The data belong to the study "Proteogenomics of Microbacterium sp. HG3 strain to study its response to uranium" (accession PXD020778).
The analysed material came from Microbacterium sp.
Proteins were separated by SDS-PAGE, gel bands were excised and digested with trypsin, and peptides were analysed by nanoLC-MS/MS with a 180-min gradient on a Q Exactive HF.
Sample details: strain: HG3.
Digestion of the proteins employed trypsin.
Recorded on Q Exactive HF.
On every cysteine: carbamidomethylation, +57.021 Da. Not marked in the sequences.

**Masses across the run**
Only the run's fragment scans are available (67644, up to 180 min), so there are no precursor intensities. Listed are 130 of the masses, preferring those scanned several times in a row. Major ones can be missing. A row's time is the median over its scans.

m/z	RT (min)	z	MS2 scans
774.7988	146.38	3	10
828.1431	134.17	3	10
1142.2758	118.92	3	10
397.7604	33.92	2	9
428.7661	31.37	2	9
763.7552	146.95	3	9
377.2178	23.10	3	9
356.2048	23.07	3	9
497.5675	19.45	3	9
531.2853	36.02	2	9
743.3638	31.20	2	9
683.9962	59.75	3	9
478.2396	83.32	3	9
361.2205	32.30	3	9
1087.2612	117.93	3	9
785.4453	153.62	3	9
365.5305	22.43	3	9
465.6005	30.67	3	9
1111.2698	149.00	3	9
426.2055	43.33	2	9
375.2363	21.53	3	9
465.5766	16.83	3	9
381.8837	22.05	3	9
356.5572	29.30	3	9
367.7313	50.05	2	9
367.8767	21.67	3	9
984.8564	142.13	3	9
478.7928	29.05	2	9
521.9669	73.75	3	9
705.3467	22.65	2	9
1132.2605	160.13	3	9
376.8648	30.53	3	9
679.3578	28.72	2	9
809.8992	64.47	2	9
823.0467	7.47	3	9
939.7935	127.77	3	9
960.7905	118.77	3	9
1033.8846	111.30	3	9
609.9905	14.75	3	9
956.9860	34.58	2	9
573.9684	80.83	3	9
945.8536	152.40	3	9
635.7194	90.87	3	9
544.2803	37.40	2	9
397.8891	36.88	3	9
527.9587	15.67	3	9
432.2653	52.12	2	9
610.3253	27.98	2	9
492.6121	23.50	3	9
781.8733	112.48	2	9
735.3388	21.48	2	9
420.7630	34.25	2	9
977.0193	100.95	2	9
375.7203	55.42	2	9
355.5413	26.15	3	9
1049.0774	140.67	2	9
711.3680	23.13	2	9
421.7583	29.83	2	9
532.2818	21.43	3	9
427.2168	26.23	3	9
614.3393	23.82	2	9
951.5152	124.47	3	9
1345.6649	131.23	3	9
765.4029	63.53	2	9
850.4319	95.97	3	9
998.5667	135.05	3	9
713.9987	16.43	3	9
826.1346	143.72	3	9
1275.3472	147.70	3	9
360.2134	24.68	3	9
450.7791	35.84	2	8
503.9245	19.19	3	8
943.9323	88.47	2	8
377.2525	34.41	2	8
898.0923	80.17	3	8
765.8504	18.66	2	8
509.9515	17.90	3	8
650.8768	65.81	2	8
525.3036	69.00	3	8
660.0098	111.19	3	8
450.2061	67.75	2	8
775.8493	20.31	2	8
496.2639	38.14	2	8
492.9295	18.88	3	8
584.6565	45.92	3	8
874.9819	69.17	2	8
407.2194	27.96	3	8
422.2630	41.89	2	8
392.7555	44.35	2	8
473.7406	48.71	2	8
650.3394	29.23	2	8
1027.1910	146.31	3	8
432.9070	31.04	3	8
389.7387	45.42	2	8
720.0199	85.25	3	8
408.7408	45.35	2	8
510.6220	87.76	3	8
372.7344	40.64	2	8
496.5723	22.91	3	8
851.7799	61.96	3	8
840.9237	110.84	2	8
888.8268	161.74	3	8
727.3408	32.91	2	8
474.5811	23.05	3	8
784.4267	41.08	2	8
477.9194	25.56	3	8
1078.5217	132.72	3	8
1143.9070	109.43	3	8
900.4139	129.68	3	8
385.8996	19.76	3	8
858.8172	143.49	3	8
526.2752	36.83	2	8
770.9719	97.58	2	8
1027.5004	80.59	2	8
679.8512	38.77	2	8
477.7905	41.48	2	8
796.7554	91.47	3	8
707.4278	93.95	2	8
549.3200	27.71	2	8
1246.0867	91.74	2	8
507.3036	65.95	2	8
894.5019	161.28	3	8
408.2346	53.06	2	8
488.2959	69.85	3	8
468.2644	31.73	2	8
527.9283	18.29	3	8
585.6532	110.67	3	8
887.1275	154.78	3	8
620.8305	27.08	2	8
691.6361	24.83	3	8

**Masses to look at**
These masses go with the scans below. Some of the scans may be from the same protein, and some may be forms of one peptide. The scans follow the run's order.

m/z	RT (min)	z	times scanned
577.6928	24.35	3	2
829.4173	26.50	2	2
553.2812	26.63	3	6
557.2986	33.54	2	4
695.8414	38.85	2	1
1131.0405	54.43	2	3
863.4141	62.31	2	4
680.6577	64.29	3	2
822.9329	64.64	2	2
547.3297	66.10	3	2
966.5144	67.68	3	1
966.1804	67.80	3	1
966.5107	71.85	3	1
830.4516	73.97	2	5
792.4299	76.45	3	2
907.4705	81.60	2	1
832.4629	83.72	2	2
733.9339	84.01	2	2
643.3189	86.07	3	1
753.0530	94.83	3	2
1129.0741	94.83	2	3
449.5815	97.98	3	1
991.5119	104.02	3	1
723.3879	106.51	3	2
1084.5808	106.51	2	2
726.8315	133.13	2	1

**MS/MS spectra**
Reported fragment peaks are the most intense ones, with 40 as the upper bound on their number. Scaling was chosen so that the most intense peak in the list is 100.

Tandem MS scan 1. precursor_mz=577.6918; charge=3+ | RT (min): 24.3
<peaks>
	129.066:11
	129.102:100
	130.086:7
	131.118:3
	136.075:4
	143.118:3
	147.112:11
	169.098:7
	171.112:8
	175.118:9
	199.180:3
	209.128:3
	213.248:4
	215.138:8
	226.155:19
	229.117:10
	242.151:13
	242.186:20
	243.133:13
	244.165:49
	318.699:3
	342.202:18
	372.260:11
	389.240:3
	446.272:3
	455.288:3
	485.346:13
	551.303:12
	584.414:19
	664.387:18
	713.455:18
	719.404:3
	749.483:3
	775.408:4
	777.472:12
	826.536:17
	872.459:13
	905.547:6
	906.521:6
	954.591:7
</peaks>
What each peak is: y1 +K = 147.112, y2 +P = 244.165, y3 +K = 372.260, y4 +L = 485.346, y5 +V = 584.414, y6 +E = 713.455, y7 +L = 826.536, y8 +Q = 954.591, b4 = 551.303, b5 +I = 664.387, b6 +L = 777.472, b6++ = 389.240, y1-H2O = 129.102, y1-NH3 = 130.086, y2-H2O = 226.155, int EI-CO = 215.138, int EV = 229.117, int LQ = 242.151, int LK = 242.186, int EI = 243.133, int LEV = 342.202, int LEVL = 455.288
Proposed sequence: KRHEILQLEVLKPK, 99%

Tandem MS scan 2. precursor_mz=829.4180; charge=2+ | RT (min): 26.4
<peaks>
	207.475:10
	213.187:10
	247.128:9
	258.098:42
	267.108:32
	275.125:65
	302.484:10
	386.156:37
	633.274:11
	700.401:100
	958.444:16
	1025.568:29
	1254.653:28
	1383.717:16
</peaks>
What each peak is: y6 = 700.401, y9 +PLD = 1025.568, y12 +TGA = 1254.653, y13 +E = 1383.717, b2 +HH = 275.125, b6 = 633.274, b9 +PLD = 958.444, b3-H2O = 386.156, a2 = 247.128, int HE = 267.108
Proposed sequence: HHETGAPLDPSIVER, 90%

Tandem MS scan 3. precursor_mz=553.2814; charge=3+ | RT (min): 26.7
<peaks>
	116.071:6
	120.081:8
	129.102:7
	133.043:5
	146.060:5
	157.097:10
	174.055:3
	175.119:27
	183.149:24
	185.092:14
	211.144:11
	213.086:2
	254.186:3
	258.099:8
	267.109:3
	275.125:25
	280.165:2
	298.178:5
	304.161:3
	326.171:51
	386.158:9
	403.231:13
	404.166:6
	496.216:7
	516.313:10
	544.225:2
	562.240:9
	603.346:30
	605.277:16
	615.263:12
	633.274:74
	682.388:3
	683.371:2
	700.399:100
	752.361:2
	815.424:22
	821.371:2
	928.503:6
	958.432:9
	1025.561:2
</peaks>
Same neutral mass as scan 2, at another charge and at about the same time. The peaks in common include scan 2's b2, b6, b9, y6 and y9.
What each peak is: y1 +R = 175.119, y2 +E = 304.161, y3 +V = 403.231, y4 +I = 516.313, y5 +S = 603.346, y6 +P = 700.399, y7 +D = 815.424, y8 +L = 928.503, y9 +P = 1025.561, b2 +HH = 275.125, b3 +E = 404.166, b5 +TG = 562.240, b6 +A = 633.274, b9 +PLD = 958.432, y6-H2O = 682.388, y6-NH3 = 683.371, b3-H2O = 386.158, b5-H2O = 544.225, b6-H2O = 615.263, a6 = 605.277, int PS-CO = 157.097, int PL-CO = 183.149, int PS = 185.092, int PL = 211.144, int DP = 213.086, int HE = 267.109, int PSI-H2O = 280.165, int PSI = 298.178, int PLD = 326.171
Proposed sequence: HHETGAPLDPSIVER, 99%

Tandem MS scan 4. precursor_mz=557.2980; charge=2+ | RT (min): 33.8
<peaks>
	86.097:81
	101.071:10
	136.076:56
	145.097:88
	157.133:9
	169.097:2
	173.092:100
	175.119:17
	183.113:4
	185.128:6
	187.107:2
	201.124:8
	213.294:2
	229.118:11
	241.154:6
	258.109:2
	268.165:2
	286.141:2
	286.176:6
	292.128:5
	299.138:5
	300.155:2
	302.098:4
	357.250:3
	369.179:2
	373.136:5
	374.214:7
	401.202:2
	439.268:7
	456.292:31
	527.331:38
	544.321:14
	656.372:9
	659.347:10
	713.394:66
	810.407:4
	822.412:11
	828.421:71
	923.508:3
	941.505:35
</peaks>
What each peak is: y1 +R = 175.119, y4 +PAI = 456.292, y5 +A = 527.331, y6 +E = 656.372, y7 +G = 713.394, y8 +D = 828.421, y9 +L = 941.505, b2 +TA = 173.092, b3 +L = 286.176, b4 +D = 401.202, y4-NH3 = 439.268, y8-H2O = 810.407, b3-H2O = 268.165, a2 = 145.097, int AL-CO = 157.133, int AP = 169.097, int AL = 185.128, int LD-CO = 201.124, int LD = 229.118, int GEA = 258.109, int LDG = 286.141, int ALD = 300.155, int DGE = 302.098, int EAPA = 369.179, int DGEA = 373.136, immonium L/I = 86.097
Proposed sequence: TALDGEAPAIR, 85% or TAIDGEAPAIR, 10%

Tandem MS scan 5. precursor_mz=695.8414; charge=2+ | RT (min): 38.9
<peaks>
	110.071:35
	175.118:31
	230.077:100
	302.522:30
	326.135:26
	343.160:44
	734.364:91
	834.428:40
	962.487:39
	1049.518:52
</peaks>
What each peak is: y1 +R = 175.118, y7 = 734.364, b2 +ND = 230.077, b3 +L = 343.160, b3-NH3 = 326.135
Proposed sequence: NDLSQVCAAGSIR, 90%

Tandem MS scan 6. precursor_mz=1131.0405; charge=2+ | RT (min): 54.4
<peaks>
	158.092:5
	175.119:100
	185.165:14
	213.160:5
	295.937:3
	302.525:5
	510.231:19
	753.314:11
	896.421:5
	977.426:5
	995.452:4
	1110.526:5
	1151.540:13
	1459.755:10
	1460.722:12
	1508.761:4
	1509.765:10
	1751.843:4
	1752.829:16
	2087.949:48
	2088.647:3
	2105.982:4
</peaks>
What each peak is: y1 +R = 175.119, y4 +GYD = 510.231, y6 +NE = 753.314, y8 +LE = 995.452, y9 +R = 1151.540, b2 +IV = 213.160, b11 = 1110.526, b14 +RLE = 1508.761, b16 +NE = 1751.843, y1-NH3 = 158.092, y8-H2O = 977.426, b17-NH3++ = 896.421, a2 = 185.165
Proposed sequence: IVEEGGPELADRLENEGYDR, 90%

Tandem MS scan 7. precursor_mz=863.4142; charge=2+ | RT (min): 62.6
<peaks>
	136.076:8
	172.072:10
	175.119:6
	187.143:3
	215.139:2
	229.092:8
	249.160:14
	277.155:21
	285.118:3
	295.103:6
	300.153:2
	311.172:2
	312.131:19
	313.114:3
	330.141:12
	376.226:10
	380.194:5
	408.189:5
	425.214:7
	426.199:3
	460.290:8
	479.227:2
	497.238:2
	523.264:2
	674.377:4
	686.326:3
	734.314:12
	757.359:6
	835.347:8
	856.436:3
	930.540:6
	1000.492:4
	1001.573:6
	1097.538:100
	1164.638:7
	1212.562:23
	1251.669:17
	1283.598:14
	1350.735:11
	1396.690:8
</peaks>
What each peak is: y1 +R = 175.119, y4 +NFS = 523.264, y5 +Y = 686.326, y6 +A = 757.359, y7 +V = 856.436, y9 +GS = 1000.492, y10 +P = 1097.538, y11 +D = 1212.562, y12 +A = 1283.598, y13 +L = 1396.690, b2 +NG = 172.072, b3 +G = 229.092, b4 +T = 330.141, b4-H2O = 312.131, b4-NH3 = 313.114, b5-H2O = 425.214, b5-NH3 = 426.199, b6-NH3 = 497.238, int TL-CO = 187.143, int TL = 215.139, int LAD = 300.153, immonium Y = 136.076
Proposed sequence: NGGTLADPGSVAYNFSR, 99%

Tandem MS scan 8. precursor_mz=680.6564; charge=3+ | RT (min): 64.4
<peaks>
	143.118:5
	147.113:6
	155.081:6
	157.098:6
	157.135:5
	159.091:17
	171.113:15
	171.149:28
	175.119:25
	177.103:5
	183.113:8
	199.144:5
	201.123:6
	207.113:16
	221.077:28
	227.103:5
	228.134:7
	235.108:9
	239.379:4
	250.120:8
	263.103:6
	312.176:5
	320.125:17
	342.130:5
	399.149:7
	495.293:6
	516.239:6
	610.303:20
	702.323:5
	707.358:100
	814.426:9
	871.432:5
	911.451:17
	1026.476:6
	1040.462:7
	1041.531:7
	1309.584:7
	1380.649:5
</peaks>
What each peak is: y1 +R = 175.119, y2 +H = 312.176, y5 +PSN = 610.303, y6 +P = 707.358, y8 +GF = 911.451, y9 +D = 1026.476, y12 +GPE = 1309.584, y13 +A = 1380.649, b3 +GAV = 228.134, int AV-CO = 143.118, int GP = 155.081, int VG = 157.098, int AV = 171.113, int PE = 227.103, int FD-CO = 235.108, int FD = 263.103, int GFD = 320.125, int PED = 342.130, int GPED = 399.149
Proposed sequence: GAVGFDIAGPEDGFPPSNHR, 90%

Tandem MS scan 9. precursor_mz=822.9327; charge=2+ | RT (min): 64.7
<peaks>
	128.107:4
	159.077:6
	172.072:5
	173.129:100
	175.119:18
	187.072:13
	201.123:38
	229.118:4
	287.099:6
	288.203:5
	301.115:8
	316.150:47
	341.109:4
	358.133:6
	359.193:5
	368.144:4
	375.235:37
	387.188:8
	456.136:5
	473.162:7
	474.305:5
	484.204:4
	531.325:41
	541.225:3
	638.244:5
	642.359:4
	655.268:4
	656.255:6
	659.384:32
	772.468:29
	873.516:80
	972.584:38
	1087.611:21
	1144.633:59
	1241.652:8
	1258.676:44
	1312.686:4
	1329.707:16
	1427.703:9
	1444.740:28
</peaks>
What each peak is: y1 +R = 175.119, y2 +L = 288.203, y3 +S = 375.235, y4 +V = 474.305, y5 +G = 531.325, y6 +Q = 659.384, y7 +L = 772.468, y8 +T = 873.516, y9 +V = 972.584, y10 +D = 1087.611, y11 +G = 1144.633, y12 +N = 1258.676, y13 +A = 1329.707, y14 +D = 1444.740, b2 +SI = 201.123, b3 +D = 316.150, b4 +A = 387.188, y6-NH3 = 642.359, y12-NH3 = 1241.652, y13-NH3 = 1312.686, y14-NH3 = 1427.703, b5-NH3 = 484.204, b6-NH3 = 541.225, b7-H2O = 655.268, b7-NH3 = 656.255, a2 = 173.129, a4 = 359.193, int DA-CO = 159.077, int NG = 172.072, int DA = 187.072, int ID = 229.118, int NGD = 287.099, int DAN = 301.115, int DANG = 358.133
Proposed sequence: SIDANGDVTLQGVSLR, 99%

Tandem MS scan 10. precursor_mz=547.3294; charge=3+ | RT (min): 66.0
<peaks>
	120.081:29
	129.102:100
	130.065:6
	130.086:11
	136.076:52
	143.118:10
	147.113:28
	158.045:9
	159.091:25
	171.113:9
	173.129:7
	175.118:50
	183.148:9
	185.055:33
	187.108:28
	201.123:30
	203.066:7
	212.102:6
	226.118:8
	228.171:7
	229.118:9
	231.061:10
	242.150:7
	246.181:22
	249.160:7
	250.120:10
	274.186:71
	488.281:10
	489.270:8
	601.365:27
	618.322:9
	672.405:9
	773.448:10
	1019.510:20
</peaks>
What each peak is: y1 +R = 175.118, y2 +V = 274.186, y4 +VD = 488.281, y5 +L = 601.365, y6 +A = 672.405, y7 +T = 773.448, b2 +KV = 228.171
Proposed sequence: KVPLSTLQTALVDVR, 99%

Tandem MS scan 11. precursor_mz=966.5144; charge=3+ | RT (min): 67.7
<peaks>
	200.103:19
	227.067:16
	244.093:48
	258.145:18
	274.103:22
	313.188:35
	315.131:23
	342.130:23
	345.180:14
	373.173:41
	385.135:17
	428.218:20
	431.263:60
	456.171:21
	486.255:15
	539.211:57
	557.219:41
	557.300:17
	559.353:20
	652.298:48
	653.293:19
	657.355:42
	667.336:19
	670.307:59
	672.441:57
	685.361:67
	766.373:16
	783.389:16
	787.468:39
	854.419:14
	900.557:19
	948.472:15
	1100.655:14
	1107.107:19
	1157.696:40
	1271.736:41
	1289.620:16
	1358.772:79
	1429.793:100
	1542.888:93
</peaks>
What each peak is: y5 = 431.263, y6 +K = 559.353, y7 +L = 672.441, y8 +D = 787.468, y9 +I = 900.557, y11 +TV = 1100.655, y12 +G = 1157.696, y13 +N = 1271.736, y14 +S = 1358.772, y15 +A = 1429.793, y16 +I = 1542.888, b3 +LAQ = 313.188, b4 +D = 428.218, b7 +TGV = 685.361, b7-H2O = 667.336, a7 = 657.355, int AQ = 200.103, int QD = 244.093, int TGV = 258.145, int DTG = 274.103, int AQD = 315.131, int PED = 342.130, int DTGV = 373.173, int PEDN = 456.171, int PEDNT = 557.219, int PEDNTI = 670.307
Proposed sequence: LAQDTGVPEDNTIIASNGTVIDLKGGVAK via the M+1 peak, 70% or LAQDTGVPEDN[Deamidated]TIIASNGTVIDLKGGVAK, 30%

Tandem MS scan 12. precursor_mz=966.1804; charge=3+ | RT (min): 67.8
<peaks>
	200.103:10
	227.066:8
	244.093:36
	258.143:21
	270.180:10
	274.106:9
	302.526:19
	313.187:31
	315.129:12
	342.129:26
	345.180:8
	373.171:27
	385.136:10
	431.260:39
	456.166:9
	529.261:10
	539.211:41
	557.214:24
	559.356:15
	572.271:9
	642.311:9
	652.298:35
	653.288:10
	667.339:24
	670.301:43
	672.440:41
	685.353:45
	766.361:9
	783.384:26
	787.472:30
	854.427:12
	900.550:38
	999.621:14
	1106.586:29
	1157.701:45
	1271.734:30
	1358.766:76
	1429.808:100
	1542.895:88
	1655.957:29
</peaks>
What each peak is: y5 = 431.260, y6 +K = 559.356, y7 +L = 672.440, y8 +D = 787.472, y9 +I = 900.550, y10 +V = 999.621, y12 +GT = 1157.701, y13 +N = 1271.734, y14 +S = 1358.766, y15 +A = 1429.808, y16 +I = 1542.895, y17 +I = 1655.957, y22++ = 1106.586, b3 +LAQ = 313.187, b5 +DT = 529.261, b7 +GV = 685.353, b7-H2O = 667.339, int AQ = 200.103, int QD = 244.093, int TGV = 258.143, int DTG = 274.106, int AQD = 315.129, int PED = 342.129, int DTGV = 373.171, int PEDNTI = 670.301
Proposed sequence: LAQDTGVPEDNTIIASNGTVIDLKGGVAK, 99%

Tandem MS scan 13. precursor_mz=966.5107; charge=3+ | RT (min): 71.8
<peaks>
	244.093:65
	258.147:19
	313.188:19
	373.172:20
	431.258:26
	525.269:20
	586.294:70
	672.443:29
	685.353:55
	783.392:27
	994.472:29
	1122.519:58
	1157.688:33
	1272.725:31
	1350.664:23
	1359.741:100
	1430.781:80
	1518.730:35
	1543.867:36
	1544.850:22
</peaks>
Against scan 12, the neutral mass is about 0.99 Da heavier. Recurring here: that scan's b3, b7, y5, y7 and y12. Moved by the same mass: scan 12's y13 to 1272.725, y14 to 1359.741, y15 to 1430.781, y16 to 1543.867.
What each peak is: y5 = 431.258, y7 +LK = 672.443, y12 = 1157.688, y13 +N[Deamidated] = 1272.725, y14 +S = 1359.741, y15 +A = 1430.781, y16 +I = 1543.867, b3 +LAQ = 313.188, b6 +DTG = 586.294, b7 +V = 685.353, b11-H2O = 1122.519, int QD = 244.093, int TGV = 258.147, int DTGV = 373.172
Proposed sequence: LAQDTGVPEDNTIIASN[Deamidated]GTVIDLKGGVAK, 90%

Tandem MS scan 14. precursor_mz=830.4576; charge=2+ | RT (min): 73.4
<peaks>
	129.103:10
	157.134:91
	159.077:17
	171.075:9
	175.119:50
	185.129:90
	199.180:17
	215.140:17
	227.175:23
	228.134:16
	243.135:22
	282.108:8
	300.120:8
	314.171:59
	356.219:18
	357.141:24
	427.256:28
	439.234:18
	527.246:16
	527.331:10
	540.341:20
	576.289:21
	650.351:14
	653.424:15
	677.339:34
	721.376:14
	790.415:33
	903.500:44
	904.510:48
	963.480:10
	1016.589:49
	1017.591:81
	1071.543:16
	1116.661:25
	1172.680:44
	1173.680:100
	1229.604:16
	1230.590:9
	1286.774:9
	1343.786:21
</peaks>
What each peak is: y1 +R = 175.119, y3 +YT = 439.234, y4 +H = 576.289, y5 +T = 677.339, y6 +I = 790.415, y7 +L = 903.500, y8 +L = 1016.589, y10 +GV = 1172.680, b3-H2O = 300.120, b4-H2O = 357.141, b6-H2O = 527.246, int GLG = 228.134, y7 M+1 = 904.510
Proposed sequence: ESTGLGVLLITHYTR, 99%
Likely co-fragmented peptide: ALELLLILHEDHEQNASTSTVR/3 at m/z 830.43, with b2 = 185.129, b3 = 314.171, b4 = 427.256, b5 = 540.341, y6 = 650.351, b6 = 653.424, y9 = 963.480

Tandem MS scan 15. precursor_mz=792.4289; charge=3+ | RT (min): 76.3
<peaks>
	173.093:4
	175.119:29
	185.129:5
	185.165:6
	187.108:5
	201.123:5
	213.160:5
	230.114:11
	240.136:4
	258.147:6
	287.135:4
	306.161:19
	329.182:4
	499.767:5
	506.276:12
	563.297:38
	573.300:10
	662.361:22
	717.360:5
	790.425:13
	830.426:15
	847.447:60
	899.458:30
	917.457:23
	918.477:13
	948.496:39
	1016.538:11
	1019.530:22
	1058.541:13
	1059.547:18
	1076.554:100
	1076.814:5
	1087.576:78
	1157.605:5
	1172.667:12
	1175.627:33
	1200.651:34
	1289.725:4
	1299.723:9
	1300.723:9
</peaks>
What each peak is: y1 +R = 175.119, y2 +M = 306.161, y4 +TV = 506.276, y5 +G = 563.297, y6 +V = 662.361, y7 +Q = 790.425, y8 +G = 847.447, y9 +T = 948.496, y10 +A = 1019.530, y11 +G = 1076.554, y12 +V = 1175.627, b5 = 573.300, b7 +SG = 717.360, b10 +LSV = 1016.538, b11 +A = 1087.576, b12 +I = 1200.651, b13 +V = 1299.723, y11-H2O = 1058.541, y12-H2O = 1157.605, b9-H2O = 899.458, b10-H2O++ = 499.767, a12 = 1172.667, int AT = 173.093, int AI = 185.129, int IV-CO = 185.165, int SV = 187.108, int IS = 201.123, int IV = 213.160, int GAT = 230.114, int SGL-H2O = 240.136, int SGL = 258.147, int TGQ = 287.135, int VGAT = 329.182, b13 M+1 = 1300.723
Proposed sequence: TRISDSGLSVAIVGATGQVGTVMR, 99%

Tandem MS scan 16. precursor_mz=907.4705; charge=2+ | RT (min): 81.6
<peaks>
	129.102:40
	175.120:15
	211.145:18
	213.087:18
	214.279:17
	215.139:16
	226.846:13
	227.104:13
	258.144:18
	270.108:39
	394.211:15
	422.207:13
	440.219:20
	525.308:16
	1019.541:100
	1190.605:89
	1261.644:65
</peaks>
What each peak is: y9 = 1019.541, y11 +GN = 1190.605, y12 +A = 1261.644, b5 = 440.219, y1-H2O = 129.102, y2-H2O = 258.144, b5-H2O = 422.207, int PD = 213.087, int TL = 215.139, int GPD = 270.108
Proposed sequence: LGGPDLAGNPTLFDAVQ[Deamidated]K, 50%

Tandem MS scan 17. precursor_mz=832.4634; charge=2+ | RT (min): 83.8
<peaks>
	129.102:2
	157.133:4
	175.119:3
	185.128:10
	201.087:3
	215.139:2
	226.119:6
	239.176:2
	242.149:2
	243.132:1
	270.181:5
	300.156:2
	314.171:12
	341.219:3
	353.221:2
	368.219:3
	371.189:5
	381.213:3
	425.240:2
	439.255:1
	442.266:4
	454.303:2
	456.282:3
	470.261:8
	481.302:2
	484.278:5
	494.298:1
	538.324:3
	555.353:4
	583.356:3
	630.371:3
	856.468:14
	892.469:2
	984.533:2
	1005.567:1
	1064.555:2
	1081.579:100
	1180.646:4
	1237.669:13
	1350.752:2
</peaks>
What each peak is: y1 +R = 175.119, y5 = 630.371, y7 +PE = 856.468, y8 +Q = 984.533, y9 +P = 1081.579, y10 +V = 1180.646, y11 +G = 1237.669, y12 +L = 1350.752, b2 +LA = 185.128, b3 +E = 314.171, b5 +LG = 484.278, y9-NH3 = 1064.555, a2 = 157.133, a5 = 456.282, int AE = 201.087, int EL-CO = 215.139, int PQ = 226.119, int EL = 243.132, int LGV = 270.181, int ELG = 300.156
Proposed sequence: LAELGVPQPEWAVVR, 99%

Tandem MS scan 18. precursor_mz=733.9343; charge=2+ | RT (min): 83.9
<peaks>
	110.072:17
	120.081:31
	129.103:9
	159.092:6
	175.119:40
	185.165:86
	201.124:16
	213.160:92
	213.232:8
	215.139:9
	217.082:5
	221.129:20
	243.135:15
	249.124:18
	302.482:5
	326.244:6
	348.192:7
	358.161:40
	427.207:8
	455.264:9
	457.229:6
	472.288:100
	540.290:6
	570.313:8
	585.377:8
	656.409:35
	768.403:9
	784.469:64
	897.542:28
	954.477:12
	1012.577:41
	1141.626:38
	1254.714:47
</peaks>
What each peak is: y1 +R = 175.119, y4 +PSI = 472.288, y5 +I = 585.377, y6 +A = 656.409, y7 +Q = 784.469, y9 +DI = 1012.577, y10 +E = 1141.626, y11 +L = 1254.714, b2 +IV = 213.160, b3 +L = 326.244, b5 +ED = 570.313, y4-NH3 = 455.264, a2 = 185.165, int SI = 201.124, int LE-CO = 215.139, int LE = 243.135, int LED = 358.161, int VLED = 457.229
Proposed sequence: IVLEDIQAIPSIR, 99%

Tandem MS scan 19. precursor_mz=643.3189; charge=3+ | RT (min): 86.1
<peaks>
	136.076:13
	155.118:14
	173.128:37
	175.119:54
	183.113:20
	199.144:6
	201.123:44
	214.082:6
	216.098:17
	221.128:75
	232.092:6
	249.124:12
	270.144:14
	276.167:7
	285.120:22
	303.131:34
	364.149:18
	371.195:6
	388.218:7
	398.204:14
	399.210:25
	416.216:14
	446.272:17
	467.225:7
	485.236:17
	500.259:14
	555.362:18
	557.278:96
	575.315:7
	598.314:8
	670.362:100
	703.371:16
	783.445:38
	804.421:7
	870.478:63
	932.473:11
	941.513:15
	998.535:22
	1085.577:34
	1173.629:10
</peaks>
What each peak is: y1 +R = 175.119, y2 +T = 276.167, y4 +GL = 446.272, y5 +E = 575.315, y6 +Q = 703.371, y7 +T = 804.421, y8 +Q = 932.473, b2 +TF = 249.124, b3 +D = 364.149, a2 = 221.128
Proposed sequence: TFDLTTAVM[Oxidation]QTQEGLTR, 99%

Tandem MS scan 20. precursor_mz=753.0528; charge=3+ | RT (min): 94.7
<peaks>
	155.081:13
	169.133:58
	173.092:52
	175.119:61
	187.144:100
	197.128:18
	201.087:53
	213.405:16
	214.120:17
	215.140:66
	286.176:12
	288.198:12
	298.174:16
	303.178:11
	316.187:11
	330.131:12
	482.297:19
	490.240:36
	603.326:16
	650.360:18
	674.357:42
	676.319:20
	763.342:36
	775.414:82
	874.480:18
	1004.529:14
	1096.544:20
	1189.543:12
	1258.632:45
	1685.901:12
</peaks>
What each peak is: y1 +R = 175.119, y3 +WE = 490.240, y4 +L = 603.326, y5 +A = 674.357, y6 +T = 775.414, y7 +V = 874.480, y11 = 1258.632, b2 +TL = 215.140, b3 +T = 316.187, b11 = 1096.544, b2-H2O = 197.128, b3-H2O = 298.174, b5-H2O = 482.297, a2 = 187.144, int TA-H2O = 155.081, int TA = 173.092, int AE = 201.087, int TLA = 286.176
Proposed sequence: TLTLAADDTPPSAEVTALWER, 99%

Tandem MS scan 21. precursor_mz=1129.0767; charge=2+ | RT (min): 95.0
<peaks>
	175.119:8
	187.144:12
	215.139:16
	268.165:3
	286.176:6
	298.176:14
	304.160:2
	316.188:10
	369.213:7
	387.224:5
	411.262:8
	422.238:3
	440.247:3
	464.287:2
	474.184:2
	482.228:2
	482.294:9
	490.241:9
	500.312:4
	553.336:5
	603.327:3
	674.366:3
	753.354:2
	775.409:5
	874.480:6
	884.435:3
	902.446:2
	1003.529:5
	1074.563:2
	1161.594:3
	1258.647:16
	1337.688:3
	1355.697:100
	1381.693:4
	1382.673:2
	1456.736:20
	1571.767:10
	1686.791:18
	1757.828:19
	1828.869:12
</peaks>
The same neutral mass as scan 20, in a different charge state and at about the same time. Recurring here: that scan's b3, y1, y3, y4, y5, y6, y7 and y11.
What each peak is: y1 +R = 175.119, y2 +E = 304.160, y3 +W = 490.241, y4 +L = 603.327, y5 +A = 674.366, y6 +T = 775.409, y7 +V = 874.480, y8 +E = 1003.529, y9 +A = 1074.563, y10 +S = 1161.594, y11 +P = 1258.647, y12 +P = 1355.697, y13 +T = 1456.736, y14 +D = 1571.767, y15 +D = 1686.791, y16 +A = 1757.828, y17 +A = 1828.869, b2 +TL = 215.139, b3 +T = 316.188, b5 +LA = 500.312, b9 = 902.446, y12-H2O = 1337.688, b3-H2O = 298.176, b4-H2O = 411.262, b5-H2O = 482.294, b6-H2O = 553.336, b9-H2O = 884.435, a2 = 187.144, int TLA-H2O = 268.165, int TLA = 286.176, int PPSAE = 482.228
Proposed sequence: TLTLAADDTPPSAEVTALWER, 99%

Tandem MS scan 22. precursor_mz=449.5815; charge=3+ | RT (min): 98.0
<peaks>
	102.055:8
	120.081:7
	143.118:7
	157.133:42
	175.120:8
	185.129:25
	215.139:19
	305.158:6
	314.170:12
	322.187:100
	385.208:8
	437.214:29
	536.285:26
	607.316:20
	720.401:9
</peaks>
What each peak is: y1 +R = 175.120, y2 +F = 322.187, y3 +D = 437.214, y4 +V = 536.285, y5 +A = 607.316, y6 +L = 720.401, b2 +AL = 185.129, b3 +E = 314.170, y2-NH3 = 305.158, a2 = 157.133, int AELA = 385.208, immonium E = 102.055, immonium F = 120.081
Proposed sequence: ALEIAELAVDFR, 99%

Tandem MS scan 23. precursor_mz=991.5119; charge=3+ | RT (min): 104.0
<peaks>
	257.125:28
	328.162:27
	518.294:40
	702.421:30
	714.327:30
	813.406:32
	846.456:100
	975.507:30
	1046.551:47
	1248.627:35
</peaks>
What each peak is: y5 = 518.294, y7 +AL = 702.421, y9 +GS = 846.456, y10 +E = 975.507, y11 +A = 1046.551, y13 +TT = 1248.627, b7 = 714.327, b8 +V = 813.406, int QQ = 257.125, int AQQ = 328.162
Proposed sequence: LEEAEAAVAAQQALLDTTTAEGSALTAQAK, 90%

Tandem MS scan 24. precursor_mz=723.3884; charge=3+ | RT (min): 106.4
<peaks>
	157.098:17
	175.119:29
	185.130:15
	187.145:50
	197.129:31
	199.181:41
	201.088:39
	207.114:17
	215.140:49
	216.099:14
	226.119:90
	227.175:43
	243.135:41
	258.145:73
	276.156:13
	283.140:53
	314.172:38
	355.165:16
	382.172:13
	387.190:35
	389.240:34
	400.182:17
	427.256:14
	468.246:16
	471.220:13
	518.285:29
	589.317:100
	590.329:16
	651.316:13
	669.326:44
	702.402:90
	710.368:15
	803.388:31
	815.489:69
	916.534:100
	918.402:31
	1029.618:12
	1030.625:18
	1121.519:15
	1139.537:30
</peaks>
What each peak is: y2 +EK = 276.156, y3 +L = 389.240, y4 +E = 518.285, y5 +A = 589.317, y6 +L = 702.402, y7 +L = 815.489, y8 +T = 916.534, y9 +L = 1029.618, b3 +SGL = 258.145, b4 +E = 387.190, b7 +GPQ = 669.326, b12 = 1139.537, b7-H2O = 651.316, b12-H2O = 1121.519, int AL = 185.130, int LT-CO = 187.145, int LT-H2O = 197.129, int LL-CO = 199.181, int AE = 201.088, int LT = 215.140, int SQ = 216.099, int PQ = 226.119, int LL = 227.175, int LE = 243.135, int GPQ = 283.140, int LAE = 314.172, int QPSS = 400.182, int LLAE = 427.256, int PSSQA = 471.220
Proposed sequence: SGLEGPQPSSQALTLLAELEK, 99%

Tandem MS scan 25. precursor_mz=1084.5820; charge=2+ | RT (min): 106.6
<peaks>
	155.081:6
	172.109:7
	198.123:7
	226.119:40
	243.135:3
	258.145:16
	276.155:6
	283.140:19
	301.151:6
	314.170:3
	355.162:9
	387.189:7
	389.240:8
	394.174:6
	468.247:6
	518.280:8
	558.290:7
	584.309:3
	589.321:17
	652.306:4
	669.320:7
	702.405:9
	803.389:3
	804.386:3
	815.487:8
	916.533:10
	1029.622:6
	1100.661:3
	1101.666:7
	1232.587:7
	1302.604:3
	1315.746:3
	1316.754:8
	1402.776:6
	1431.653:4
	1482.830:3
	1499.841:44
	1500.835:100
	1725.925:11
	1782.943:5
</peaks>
The same neutral mass as scan 24, at another charge and at about the same time. The peaks in common include scan 24's y2, y3, y4, y5, y6, y7, y8 and y9.
What each peak is: y2 +EK = 276.155, y3 +L = 389.240, y4 +E = 518.280, y5 +A = 589.321, y6 +L = 702.405, y7 +L = 815.487, y8 +T = 916.533, y9 +L = 1029.622, y10 +A = 1100.661, y12 +SQ = 1315.746, y13 +S = 1402.776, y14 +P = 1499.841, b3 +SGL = 258.145, b4 +E = 387.189, b7 +GPQ = 669.320, y14-NH3 = 1482.830, int GPQ = 283.140, int LAE = 314.170
Proposed sequence: SGLEGPQPSSQALTLLAELEK, 99%

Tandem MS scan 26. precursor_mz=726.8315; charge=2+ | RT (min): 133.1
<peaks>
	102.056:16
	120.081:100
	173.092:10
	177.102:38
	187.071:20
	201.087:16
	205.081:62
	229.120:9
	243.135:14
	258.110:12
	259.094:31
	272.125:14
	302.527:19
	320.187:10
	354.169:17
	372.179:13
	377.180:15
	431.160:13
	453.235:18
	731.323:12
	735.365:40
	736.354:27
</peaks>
What each peak is: y2 +DA = 205.081, b2 +EE = 259.094, b3 +L = 372.179, b6 +VEM = 731.323, y2-H2O = 187.071, b3-H2O = 354.169, b4-H2O = 453.235, a1 = 102.056, int AE-CO = 173.092, int AE = 201.087, int VE = 229.120, int EL = 243.135, int AEG = 258.110, immonium F = 120.081
Proposed sequence: EELVEMIAEGFDA, 90%

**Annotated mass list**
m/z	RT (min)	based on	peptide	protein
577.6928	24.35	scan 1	KRHEILQLEVLKPK	sufC
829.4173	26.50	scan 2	HHETGAPLDPSIVER	-
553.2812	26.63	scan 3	HHETGAPLDPSIVER	-
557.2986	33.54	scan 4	TALDGEAPAIR	sufC
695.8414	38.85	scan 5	NDLSQVCAAGSIR	-
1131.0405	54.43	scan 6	IVEEGGPELADRLENEGYDR	sufC
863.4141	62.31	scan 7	NGGTLADPGSVAYNFSR	Probable transcriptional regulatory protein F6W70_08635 (A0A4Y4BB00)
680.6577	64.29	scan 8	GAVGFDIAGPEDGFPPSNHR	add1
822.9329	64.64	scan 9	SIDANGDVTLQGVSLR	add1
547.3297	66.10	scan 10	KVPLSTLQTALVDVR	-
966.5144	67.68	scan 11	LAQDTGVPEDNTIIASNGTVIDLKGGVAK via the M+1 peak (uncertain)	-
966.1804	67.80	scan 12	LAQDTGVPEDNTIIASNGTVIDLKGGVAK	-
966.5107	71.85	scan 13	LAQDTGVPEDNTIIASN[Deamidated]GTVIDLKGGVAK	-
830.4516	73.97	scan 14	ESTGLGVLLITHYTR	sufC
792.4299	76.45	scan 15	TRISDSGLSVAIVGATGQVGTVMR	-
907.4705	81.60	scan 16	LGGPDLAGNPTLFDAVQ[Deamidated]K (uncertain)	Probable transcriptional regulatory protein F6W70_08635 (A0A4Y4BB00), if the peptide is right
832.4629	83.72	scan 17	LAELGVPQPEWAVVR	-
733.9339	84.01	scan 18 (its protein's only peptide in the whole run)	IVLEDIQAIPSIR	Lrp/AsnC family transcriptional regulator (A0ACD4B9N8) (rests on one peptide)
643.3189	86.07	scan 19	TFDLTTAVM[Oxidation]QTQEGLTR	add1
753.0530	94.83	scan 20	TLTLAADDTPPSAEVTALWER	-
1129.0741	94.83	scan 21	TLTLAADDTPPSAEVTALWER	-
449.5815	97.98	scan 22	ALEIAELAVDFR	add1
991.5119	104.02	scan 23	LEEAEAAVAAQQALLDTTTAEGSALTAQAK	-
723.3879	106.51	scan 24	SGLEGPQPSSQALTLLAELEK	-
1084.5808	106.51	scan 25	SGLEGPQPSSQALTLLAELEK	-
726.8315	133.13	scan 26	EELVEMIAEGFDA	add1

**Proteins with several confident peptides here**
- Scans 1, 4, 6 and 14: 4 peptides of ABC transporter ATP-binding protein (sufC, A0A4Y4BCS2, Microbacterium maritypicum). These scans cover residues 110-120, 154-167, 195-209 and 227-246 of its 256 residues.
- Scans 8, 9, 19, 22 and 26: 5 peptides of adenosine deaminase (add1, A0A4Y4B7Y2, Microbacterium maritypicum). These scans cover residues 2-17, 75-91, 164-175, 178-197 and 359-371 of its 371 residues.